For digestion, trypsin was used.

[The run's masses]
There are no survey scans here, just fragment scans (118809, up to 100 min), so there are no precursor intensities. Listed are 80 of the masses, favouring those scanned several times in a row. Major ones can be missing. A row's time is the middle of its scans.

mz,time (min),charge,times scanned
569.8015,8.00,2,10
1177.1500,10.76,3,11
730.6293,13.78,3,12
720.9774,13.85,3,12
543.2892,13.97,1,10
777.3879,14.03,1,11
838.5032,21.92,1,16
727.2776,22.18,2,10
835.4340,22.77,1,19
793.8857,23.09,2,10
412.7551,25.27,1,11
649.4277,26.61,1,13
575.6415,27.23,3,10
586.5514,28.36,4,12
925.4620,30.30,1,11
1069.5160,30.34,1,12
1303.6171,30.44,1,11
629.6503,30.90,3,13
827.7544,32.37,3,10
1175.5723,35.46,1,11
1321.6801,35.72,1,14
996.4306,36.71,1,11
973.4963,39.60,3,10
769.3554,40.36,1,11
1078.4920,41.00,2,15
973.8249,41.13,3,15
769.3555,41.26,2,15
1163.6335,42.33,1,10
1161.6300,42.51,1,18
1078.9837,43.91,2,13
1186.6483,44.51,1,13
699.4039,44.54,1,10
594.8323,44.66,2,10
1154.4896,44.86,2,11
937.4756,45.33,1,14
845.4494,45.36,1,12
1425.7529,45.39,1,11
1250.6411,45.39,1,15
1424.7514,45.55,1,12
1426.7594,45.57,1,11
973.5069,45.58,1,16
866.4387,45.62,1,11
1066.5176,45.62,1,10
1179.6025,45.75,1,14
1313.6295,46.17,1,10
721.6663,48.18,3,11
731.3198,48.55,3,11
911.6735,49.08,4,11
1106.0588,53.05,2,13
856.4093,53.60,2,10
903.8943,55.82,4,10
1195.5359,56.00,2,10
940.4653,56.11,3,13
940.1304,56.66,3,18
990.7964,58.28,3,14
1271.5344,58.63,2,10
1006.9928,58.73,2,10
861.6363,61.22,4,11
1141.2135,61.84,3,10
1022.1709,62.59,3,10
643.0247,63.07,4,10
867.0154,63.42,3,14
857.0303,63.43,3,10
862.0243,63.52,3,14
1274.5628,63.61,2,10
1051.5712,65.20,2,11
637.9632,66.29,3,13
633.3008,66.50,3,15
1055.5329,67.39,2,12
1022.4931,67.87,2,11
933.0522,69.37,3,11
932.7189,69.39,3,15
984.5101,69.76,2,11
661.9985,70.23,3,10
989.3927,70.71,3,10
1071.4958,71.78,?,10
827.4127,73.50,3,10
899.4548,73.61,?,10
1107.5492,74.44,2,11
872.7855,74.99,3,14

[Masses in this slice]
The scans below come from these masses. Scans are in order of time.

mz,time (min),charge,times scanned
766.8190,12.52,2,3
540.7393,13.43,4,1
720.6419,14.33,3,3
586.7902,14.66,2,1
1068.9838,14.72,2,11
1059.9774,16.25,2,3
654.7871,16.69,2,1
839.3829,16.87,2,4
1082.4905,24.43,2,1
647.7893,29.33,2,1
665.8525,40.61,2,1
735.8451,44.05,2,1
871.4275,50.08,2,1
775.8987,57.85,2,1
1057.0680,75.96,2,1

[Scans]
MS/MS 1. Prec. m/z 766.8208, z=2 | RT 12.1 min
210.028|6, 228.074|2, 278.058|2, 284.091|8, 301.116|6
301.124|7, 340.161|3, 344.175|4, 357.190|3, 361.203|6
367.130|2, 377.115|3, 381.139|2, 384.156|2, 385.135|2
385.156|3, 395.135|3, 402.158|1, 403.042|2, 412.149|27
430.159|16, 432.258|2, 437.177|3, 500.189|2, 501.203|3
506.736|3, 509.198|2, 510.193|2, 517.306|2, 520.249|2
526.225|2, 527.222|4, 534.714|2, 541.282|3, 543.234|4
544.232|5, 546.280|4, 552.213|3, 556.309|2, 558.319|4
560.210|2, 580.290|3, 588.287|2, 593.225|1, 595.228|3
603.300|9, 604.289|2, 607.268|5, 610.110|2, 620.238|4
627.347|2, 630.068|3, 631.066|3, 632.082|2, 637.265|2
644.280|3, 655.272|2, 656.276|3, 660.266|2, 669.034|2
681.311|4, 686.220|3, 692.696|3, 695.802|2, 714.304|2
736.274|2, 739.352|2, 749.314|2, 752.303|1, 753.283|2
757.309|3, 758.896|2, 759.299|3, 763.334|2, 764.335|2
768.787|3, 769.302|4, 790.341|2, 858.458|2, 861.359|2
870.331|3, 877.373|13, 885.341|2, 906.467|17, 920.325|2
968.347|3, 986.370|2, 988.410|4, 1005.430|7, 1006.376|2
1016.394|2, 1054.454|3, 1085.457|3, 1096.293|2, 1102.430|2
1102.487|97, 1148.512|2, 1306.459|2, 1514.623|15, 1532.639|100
Candidates:
1. EN(+0.98)GQPQNC(+57.02)GGQWR at M+1 (85%)
2. ENGQ(+0.98)PQNC(+57.02)GGQWR at M+1 (5%)
Annotation (top candidate): b3-18 at 284.091, int N(+0.98)GQ at 301.116, int PQN at 340.161, y2-17 at 344.175, y2 at 361.203, b4-18 at 412.149, b4 at 430.159, b5-18 at 509.198, b5-17 at 510.193, y9-17^2+ at 543.234, y4 at 546.280, y5 at 603.300, y10-17^2+ at 607.268, b6-18 at 637.265, y11^2+ at 644.280, b6 at 655.272, b6 isotope at 656.276, p-18^2+ at 757.309, y6 at 763.334, y6 isotope at 764.335, b7 at 769.302, y7 at 877.373, b9-18 at 968.347, b9 at 986.370, y8-17 at 988.410, y8 at 1005.430, y9-17 at 1085.457, y9 at 1102.487

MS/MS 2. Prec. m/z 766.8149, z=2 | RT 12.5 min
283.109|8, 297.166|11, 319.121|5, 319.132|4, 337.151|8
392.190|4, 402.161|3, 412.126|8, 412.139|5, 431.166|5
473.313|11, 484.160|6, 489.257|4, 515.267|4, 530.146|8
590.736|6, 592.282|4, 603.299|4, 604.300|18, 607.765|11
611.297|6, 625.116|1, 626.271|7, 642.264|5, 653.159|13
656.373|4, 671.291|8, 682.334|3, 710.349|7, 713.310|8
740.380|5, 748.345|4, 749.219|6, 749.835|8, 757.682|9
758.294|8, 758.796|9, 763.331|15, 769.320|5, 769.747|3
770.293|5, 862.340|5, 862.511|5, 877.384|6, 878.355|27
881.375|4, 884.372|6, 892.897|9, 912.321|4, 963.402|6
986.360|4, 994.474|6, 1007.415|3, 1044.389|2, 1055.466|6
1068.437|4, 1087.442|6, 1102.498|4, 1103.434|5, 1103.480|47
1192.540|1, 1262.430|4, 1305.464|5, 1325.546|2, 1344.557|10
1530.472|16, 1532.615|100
Candidates:
1. EN(+0.98)GQPQN(+0.98)C(+57.02)GGQWR (65%)
2. ENGQ(+0.98)PQN(+0.98)C(+57.02)GGQWR (5%)
The site of the modification is ambiguous.
Annotation (top candidate): b4-18 at 412.139, y7-17^2+ at 431.166, y3 at 489.257, y5 at 603.299, y10-17^2+ at 607.765, p-17^2+ at 758.294, p-17^2+ isotope at 758.796, y6 at 763.331, b7 at 770.293, y7 at 878.355, b8-18 at 912.321, b10 at 1044.389, y9 at 1103.480, p at 1532.615

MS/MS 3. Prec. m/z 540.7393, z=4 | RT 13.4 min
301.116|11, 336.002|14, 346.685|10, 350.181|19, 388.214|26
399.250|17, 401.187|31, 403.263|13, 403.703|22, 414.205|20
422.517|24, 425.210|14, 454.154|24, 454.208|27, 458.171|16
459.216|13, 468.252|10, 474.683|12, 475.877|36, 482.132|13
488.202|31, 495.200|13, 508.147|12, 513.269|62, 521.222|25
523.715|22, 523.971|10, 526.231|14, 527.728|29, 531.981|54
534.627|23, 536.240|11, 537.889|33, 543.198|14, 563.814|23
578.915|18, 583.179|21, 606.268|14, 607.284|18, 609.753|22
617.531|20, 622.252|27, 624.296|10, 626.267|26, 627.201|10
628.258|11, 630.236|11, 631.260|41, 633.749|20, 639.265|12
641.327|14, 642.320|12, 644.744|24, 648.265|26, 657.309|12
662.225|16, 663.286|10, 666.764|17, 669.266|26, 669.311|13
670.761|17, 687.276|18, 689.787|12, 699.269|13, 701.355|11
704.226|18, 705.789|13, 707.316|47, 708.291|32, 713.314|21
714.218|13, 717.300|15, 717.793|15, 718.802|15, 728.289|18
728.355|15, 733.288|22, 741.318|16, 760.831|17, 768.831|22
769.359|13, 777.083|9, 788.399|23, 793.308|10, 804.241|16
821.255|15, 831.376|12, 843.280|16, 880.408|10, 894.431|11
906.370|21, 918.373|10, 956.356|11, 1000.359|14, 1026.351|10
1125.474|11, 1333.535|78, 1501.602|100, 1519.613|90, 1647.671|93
Candidates:
1. VDNALQSGNSQESVTEQDSK and an aluminium ion in place of three protons (+23.958 Da), position not fixed by the fragments (40%)
Annotation: int DNA at 301.116, y7^2+ at 403.703, y4-18 at 459.216, b5 at 513.269, y9^2+ at 523.715, p-18^4+ at 536.240, y5 at 606.268, y11-18^2+ at 622.252, b6-17 at 624.296, y11^2+ at 631.260, b6 at 641.327, y6 at 707.316, b7 at 728.355, y14-18 at 1501.602, y14 at 1519.613, y15 at 1647.671

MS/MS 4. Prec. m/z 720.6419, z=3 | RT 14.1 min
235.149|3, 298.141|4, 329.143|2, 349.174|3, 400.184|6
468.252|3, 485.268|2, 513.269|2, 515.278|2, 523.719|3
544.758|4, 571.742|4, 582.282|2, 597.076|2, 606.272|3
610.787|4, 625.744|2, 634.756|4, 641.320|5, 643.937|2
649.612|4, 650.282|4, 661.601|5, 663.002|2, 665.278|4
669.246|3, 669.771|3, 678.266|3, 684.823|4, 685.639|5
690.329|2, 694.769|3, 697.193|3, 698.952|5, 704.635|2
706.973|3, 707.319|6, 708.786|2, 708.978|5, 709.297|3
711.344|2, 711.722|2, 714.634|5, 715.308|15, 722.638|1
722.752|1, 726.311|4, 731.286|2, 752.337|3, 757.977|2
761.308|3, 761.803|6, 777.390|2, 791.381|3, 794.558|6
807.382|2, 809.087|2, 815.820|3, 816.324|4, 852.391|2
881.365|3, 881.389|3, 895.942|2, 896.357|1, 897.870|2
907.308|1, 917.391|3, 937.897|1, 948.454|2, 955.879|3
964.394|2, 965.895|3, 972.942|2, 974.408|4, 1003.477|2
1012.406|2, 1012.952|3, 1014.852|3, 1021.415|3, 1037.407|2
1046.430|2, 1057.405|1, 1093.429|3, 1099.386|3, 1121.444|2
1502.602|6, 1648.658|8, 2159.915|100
Candidates:
1. VDNALQSGNSQESVTEQDSK and an aluminium ion in place of three protons (+23.958 Da), position not fixed by the fragments (40%)
Annotation: b3 at 329.143, y3 at 349.174, b4 at 400.184, b5 at 513.269, y9^2+ at 523.719, b6 at 641.320, b7-17 at 711.344, p-18^3+ at 714.634, y6 at 731.286, y15-17^2+ at 815.820, y15-17^2+ isotope at 816.324, y8 at 917.391, y9 at 1046.430, y14-17 at 1502.602

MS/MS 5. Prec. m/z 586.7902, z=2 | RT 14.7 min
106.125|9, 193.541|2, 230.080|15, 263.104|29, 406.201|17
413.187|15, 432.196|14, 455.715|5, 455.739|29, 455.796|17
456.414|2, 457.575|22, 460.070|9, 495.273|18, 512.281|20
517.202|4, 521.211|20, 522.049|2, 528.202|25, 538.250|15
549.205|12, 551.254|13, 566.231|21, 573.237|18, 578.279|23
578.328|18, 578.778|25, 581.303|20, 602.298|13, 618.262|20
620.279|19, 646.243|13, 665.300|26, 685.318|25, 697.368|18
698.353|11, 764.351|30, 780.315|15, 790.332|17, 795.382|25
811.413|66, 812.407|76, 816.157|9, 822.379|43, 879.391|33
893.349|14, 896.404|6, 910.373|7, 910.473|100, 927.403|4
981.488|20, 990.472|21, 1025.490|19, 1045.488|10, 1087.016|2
Candidates:
1. FDVNNAEHVK (99%)
Annotation: b2 at 263.104, y7^2+ at 406.201, y8^2+ at 455.739, y4 at 512.281, b5-17 at 573.237, p-17^2+ at 578.279, p-17^2+ isotope at 578.778, y6 at 697.368, b7 at 790.332, y7 at 811.413, b8-17 at 910.373, y8 at 910.473, b8 at 927.403, y9 at 1025.490

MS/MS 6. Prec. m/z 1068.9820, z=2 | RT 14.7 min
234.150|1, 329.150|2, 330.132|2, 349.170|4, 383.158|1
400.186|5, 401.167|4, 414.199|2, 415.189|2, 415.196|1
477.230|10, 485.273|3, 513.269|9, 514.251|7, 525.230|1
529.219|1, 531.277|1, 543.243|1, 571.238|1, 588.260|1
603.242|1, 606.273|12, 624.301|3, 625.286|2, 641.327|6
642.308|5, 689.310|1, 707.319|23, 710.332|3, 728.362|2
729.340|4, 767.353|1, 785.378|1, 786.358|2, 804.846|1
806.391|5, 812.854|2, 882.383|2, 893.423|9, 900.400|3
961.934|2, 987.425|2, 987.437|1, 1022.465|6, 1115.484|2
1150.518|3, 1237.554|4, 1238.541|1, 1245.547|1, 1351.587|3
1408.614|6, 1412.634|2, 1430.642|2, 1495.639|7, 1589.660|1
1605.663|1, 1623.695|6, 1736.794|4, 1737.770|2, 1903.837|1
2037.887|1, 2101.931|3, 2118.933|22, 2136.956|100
Candidates:
1. VDN(+0.98)ALQSGNSQESVTEQDSK (95%)
Annotation: b3 at 330.132, y3 at 349.170, b4-18 at 383.158, b4 at 401.167, y4 at 477.230, b5 at 514.251, y5-18 at 588.260, y5 at 606.273, b6-18 at 624.301, b6-17 at 625.286, b6 at 642.308, y6-18 at 689.310, y6 at 707.319, b7 at 729.340, b8 at 786.358, y7 at 806.391, b9-18 at 882.383, y8 at 893.423, b9 at 900.400, y18^2+ at 961.934, b10 at 987.437, y9 at 1022.465, b11 at 1115.484, y10 at 1150.518, y11 at 1237.554, y12 at 1351.587, y13 at 1408.614, b14-18 at 1412.634, b14 at 1430.642, y14 at 1495.639, y15 at 1623.695, y16 at 1736.794, b18 at 1903.837, y19 at 2037.887, p at 2136.956

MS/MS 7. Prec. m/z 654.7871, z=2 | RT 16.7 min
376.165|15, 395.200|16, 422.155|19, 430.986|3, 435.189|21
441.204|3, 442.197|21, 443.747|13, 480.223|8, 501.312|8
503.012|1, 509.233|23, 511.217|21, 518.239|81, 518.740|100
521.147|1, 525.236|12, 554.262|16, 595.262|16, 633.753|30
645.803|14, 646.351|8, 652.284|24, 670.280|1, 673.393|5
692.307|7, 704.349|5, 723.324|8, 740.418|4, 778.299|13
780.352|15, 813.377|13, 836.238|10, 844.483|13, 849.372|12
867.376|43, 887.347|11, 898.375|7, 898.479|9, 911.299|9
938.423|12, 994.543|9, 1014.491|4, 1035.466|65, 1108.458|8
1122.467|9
Candidates:
1. DSAPASGAGAMMSR (99%)
Annotation: y3-17 at 376.165, int PASGAG at 441.204, b5 at 442.197, y11-18^2+ at 509.233, b6-18 at 511.217, y11^2+ at 518.239, y11^2+ isotope at 518.740, y5 at 595.262, y6 at 652.284, y7 at 723.324, y8 at 780.352, y9-18 at 849.372, y9 at 867.376, b11-18 at 898.375, y10 at 938.423, y11 at 1035.466

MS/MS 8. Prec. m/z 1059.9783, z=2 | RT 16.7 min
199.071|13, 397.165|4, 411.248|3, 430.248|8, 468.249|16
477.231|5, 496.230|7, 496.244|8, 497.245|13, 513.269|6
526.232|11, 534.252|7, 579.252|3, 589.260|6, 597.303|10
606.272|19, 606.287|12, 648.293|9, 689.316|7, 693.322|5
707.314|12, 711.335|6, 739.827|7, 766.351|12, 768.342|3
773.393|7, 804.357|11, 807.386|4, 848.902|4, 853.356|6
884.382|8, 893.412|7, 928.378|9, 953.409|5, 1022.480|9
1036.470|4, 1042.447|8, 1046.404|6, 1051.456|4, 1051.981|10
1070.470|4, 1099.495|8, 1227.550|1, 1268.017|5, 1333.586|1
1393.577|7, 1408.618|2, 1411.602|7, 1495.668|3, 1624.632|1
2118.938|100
Candidates:
1. VDNALQ(-17.03)SGNSQESVTEQDSK (25%)
2. VDN(-17.03)ALQSGNSQESVTEQDSK (15%)
The site of the modification is ambiguous.
Annotation (top candidate): y4 at 477.231, b5-17 at 496.244, b5 at 513.269, y5 at 606.272, b6-18 at 606.287, y6-18 at 689.316, b7-18 at 693.322, y6 at 707.314, b7 at 711.335, y14-17^2+ at 739.827, b8 at 768.342, y8 at 893.412, y9 at 1022.480, p-17^2+ at 1051.456, y12-18 at 1333.586, y13 at 1408.618, y14 at 1495.668, p at 2118.938

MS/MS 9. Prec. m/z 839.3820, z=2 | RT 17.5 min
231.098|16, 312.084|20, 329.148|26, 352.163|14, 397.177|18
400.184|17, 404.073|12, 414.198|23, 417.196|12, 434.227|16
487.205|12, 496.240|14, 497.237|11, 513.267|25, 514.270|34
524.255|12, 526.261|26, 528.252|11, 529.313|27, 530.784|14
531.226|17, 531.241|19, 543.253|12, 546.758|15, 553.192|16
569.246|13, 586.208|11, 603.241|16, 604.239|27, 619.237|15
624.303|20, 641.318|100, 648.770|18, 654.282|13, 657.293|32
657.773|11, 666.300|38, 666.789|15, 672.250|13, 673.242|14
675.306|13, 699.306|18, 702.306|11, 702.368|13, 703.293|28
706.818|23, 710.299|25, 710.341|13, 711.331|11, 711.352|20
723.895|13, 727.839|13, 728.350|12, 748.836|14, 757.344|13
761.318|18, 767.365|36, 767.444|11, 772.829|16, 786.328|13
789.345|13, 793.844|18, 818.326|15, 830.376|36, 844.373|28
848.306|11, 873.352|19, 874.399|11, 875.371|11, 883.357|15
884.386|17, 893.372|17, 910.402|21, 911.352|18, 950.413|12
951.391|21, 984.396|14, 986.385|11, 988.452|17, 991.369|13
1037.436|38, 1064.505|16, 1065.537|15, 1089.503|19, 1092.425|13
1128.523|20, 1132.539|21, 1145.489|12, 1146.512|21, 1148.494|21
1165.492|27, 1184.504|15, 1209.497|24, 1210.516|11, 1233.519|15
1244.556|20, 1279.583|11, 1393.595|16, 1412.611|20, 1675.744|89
Candidates:
1. VDNALQSGNSQESVTE (90%)
Annotation: y2-18 at 231.098, b3 at 329.148, b4 at 400.184, int DNAL at 414.198, y4-18 at 417.196, b5-17 at 496.240, b5 at 513.267, b6-17 at 624.303, b6 at 641.318, b7-18 at 710.341, b7-17 at 711.331, b7 at 728.350, y7-18 at 761.318, b8-18 at 767.365, p-18^2+ at 830.376, y8-18 at 875.371, y8 at 893.372, y9 at 950.413, y10 at 1037.436, y11 at 1165.492, b14-17 at 1412.611

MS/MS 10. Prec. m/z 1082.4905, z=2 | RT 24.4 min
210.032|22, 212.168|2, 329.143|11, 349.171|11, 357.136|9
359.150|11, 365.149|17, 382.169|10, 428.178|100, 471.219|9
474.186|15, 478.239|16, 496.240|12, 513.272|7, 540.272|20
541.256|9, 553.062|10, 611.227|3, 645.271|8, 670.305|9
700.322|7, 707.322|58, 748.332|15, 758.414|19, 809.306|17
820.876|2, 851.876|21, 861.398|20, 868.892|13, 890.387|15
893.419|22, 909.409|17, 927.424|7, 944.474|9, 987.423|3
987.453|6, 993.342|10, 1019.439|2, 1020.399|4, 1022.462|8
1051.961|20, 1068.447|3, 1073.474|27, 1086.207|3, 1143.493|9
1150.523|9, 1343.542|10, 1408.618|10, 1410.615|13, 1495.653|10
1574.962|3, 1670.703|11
Relative to scan 6, this peptide measures about 27.02 Da heavier. Shared peaks include scan 6's y3, y6, y8, y9, y10, y13 and y14. Shifted by that mass: scan 6's b4 to 428.178, b5 to 541.256, b9 to 927.424.
Candidates:
1. (+27.99)-VDNALQSGNSQESVTEQDSK (90%)
Annotation: a3 at 329.143, y3 at 349.171, b3 at 357.136, b4 at 428.178, int TEQD at 474.186, b5 at 541.256, y6 at 707.322, y14^2+ at 748.332, y16^2+ at 868.892, y8 at 893.419, b9-18 at 909.409, b9 at 927.424, y9 at 1022.462, p-18^2+ at 1073.474, y10 at 1150.523, y13 at 1408.618, y14 at 1495.653, b16-17 at 1670.703

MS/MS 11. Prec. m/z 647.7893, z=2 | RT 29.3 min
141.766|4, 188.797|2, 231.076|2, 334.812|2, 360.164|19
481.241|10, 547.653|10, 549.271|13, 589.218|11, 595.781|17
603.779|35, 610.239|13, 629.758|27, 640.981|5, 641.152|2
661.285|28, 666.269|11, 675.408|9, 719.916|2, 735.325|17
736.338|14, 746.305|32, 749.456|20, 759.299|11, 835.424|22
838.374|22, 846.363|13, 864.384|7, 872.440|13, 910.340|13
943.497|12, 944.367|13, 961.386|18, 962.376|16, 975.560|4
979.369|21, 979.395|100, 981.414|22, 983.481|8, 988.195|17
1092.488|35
Candidates:
1. AMIDEGETDWK (99%)
Annotation: y4 at 549.271, y5-17 at 661.285, y6 at 735.325, b7 at 746.305, y7-18 at 846.363, y7 at 864.384, b9-18 at 944.367, y8-18 at 961.386, b9 at 962.376, y8 at 979.395, y9 at 1092.488

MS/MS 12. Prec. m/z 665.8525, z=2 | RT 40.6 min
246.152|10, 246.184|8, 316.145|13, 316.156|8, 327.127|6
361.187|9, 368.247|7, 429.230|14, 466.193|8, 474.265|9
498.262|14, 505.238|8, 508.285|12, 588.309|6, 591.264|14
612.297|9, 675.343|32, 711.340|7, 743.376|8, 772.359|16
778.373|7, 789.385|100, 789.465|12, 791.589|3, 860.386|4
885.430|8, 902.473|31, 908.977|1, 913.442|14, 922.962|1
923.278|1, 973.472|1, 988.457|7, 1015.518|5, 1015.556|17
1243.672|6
Candidates:
1. SDILLNSNLDAR (99%)
Annotation: y2 at 246.152, b3 at 316.145, y3 at 361.187, b4 at 429.230, y4 at 474.265, y9^2+ at 508.285, y5 at 588.309, y6 at 675.343, y7-17 at 772.359, y7 at 789.385, y8-17 at 885.430, y8 at 902.473, y9 at 1015.556, y11 at 1243.672

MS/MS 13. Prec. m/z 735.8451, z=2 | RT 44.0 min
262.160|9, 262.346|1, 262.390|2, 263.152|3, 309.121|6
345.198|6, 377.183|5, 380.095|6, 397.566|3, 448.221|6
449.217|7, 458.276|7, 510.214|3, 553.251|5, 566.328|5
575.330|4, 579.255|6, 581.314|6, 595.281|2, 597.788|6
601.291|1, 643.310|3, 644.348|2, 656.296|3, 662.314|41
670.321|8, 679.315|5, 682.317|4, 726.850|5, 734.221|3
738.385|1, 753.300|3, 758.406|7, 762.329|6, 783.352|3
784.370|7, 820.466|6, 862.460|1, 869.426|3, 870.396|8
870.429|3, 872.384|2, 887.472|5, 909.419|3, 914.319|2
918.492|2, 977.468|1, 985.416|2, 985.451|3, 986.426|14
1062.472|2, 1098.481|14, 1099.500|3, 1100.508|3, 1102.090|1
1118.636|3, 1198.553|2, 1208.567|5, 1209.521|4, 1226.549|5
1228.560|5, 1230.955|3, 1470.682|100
Candidates:
1. FPQLDSTSFAN(+0.98)SR (90%)
Annotation: a3 at 345.198, y3 at 377.183, y4 at 448.221, y5 at 595.281, b5 at 601.291, y12^2+ at 662.314, b6-18 at 670.321, y6 at 682.317, p-18^2+ at 726.850, y7 at 783.352, y8 at 870.396, y9 at 985.416, y11-18 at 1208.567, b11 at 1209.521, y11 at 1226.549, p at 1470.682

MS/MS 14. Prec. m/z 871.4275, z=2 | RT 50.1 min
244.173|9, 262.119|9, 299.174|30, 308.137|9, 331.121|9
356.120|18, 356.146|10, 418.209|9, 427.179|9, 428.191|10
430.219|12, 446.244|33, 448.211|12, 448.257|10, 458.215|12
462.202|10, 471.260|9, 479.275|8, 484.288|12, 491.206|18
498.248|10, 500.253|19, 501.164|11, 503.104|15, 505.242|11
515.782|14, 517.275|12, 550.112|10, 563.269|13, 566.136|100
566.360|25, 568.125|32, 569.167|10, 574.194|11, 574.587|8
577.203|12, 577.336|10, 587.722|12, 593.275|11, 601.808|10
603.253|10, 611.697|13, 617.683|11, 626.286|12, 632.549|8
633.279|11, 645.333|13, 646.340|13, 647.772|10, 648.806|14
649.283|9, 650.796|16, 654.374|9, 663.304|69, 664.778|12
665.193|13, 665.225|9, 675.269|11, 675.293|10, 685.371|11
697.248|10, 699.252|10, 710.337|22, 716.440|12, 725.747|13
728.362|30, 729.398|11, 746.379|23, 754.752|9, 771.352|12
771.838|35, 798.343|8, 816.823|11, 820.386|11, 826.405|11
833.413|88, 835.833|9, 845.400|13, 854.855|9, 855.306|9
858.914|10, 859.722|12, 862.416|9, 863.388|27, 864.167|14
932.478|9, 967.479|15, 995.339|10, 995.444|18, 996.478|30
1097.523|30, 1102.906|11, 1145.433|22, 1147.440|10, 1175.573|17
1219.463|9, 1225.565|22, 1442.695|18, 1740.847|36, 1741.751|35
Candidates:
1. ANLFAQTYGLTGSQDR (99%)
Annotation: b3 at 299.174, y3 at 418.209, b4 at 446.244, b5-17 at 500.253, y4 at 505.242, b5 at 517.275, b6 at 645.333, y12^2+ at 648.806, y6 at 663.304, b7-18 at 728.362, b7 at 746.379, y8 at 833.413, p-18^2+ at 862.416, y9 at 996.478, y10 at 1097.523, y11 at 1225.565

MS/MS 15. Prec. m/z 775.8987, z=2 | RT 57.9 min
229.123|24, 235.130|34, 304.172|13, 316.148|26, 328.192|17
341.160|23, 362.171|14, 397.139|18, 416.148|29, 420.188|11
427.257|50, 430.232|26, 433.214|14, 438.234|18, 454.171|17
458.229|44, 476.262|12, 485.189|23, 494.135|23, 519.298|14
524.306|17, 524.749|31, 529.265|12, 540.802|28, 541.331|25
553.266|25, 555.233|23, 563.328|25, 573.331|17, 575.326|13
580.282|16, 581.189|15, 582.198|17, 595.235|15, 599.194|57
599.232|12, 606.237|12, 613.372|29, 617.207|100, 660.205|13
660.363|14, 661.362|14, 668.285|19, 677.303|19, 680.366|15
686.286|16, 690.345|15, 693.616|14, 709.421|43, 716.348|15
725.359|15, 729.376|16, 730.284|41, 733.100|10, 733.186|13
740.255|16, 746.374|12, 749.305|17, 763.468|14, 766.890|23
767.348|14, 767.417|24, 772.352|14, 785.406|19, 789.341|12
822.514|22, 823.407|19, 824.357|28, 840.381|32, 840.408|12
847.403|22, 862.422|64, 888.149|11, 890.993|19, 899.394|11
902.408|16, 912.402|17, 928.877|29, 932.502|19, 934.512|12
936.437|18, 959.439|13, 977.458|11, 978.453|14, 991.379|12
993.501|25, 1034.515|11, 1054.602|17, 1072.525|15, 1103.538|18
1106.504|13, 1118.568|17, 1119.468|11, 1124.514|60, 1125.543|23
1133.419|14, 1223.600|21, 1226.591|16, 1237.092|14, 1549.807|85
Candidates:
1. DLVVFDSN(+0.98)SIAVDR (60%)
Annotation: b3 at 328.192, b4 at 427.257, y5 at 573.331, y6 at 660.363, p-18^2+ at 766.890, y8 at 862.422, y9-18 at 959.439, y9 at 977.458, b9 at 978.453, y10-18 at 1106.504, y10 at 1124.514, y11 at 1223.600

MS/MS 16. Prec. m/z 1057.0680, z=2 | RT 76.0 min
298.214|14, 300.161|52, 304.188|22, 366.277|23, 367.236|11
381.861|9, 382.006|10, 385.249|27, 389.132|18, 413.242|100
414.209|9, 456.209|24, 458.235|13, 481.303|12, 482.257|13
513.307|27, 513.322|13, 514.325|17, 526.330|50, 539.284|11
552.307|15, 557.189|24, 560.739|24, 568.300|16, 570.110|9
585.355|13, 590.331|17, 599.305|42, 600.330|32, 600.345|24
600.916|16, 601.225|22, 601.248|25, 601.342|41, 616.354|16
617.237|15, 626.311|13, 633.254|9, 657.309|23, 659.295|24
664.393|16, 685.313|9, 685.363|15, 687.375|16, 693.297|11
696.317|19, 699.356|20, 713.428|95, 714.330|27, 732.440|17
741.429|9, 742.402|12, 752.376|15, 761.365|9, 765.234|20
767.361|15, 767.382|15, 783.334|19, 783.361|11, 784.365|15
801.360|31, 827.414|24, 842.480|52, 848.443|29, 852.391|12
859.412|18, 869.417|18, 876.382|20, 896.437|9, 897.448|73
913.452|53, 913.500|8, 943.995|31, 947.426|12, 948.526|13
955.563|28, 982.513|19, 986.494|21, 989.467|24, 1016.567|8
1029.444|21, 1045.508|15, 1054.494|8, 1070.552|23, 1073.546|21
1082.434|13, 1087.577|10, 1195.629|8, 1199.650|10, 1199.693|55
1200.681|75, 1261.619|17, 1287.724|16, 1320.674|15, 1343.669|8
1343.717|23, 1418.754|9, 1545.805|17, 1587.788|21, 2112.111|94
Candidates:
1. IDALLDEGSPFLELSPLAGR (99%)
Annotation: int ALL at 298.214, b3 at 300.161, int DEGS at 389.132, b4 at 413.242, y5 at 513.307, b5 at 526.330, y6 at 600.345, int PFLELS at 687.375, y7 at 713.428, b7-18 at 752.376, b8 at 827.414, y8 at 842.480, b9-18 at 896.437, y9 at 955.563, y11 at 1199.693, y13 at 1343.717, y15 at 1587.788

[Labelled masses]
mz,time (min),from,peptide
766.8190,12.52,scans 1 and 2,EN(+0.98)GQPQNC(+57.02)GGQWR at M+1
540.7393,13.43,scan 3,"VDNALQSGNSQESVTEQDSK and an aluminium ion in place of three protons (+23.958 Da), position not fixed by the fragments (only a guess)"
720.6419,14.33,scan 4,VDNALQSGNSQESVTEQDSK with an aluminium ion in place of three protons (+23.958 Da); the site is not settled (only a guess)
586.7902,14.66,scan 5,FDVNNAEHVK
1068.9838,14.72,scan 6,VDN(+0.98)ALQSGNSQESVTEQDSK
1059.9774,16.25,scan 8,VDNALQ(-17.03)SGNSQESVTEQDSK (only a guess)
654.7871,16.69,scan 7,DSAPASGAGAMMSR
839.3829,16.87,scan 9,VDNALQSGNSQESVTE
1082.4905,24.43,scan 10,(+27.99)-VDNALQSGNSQESVTEQDSK
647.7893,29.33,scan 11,AMIDEGETDWK
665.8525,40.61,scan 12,SDILLNSNLDAR
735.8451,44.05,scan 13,FPQLDSTSFAN(+0.98)SR
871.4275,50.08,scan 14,ANLFAQTYGLTGSQDR
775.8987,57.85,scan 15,DLVVFDSN(+0.98)SIAVDR (uncertain)
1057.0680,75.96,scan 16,IDALLDEGSPFLELSPLAGR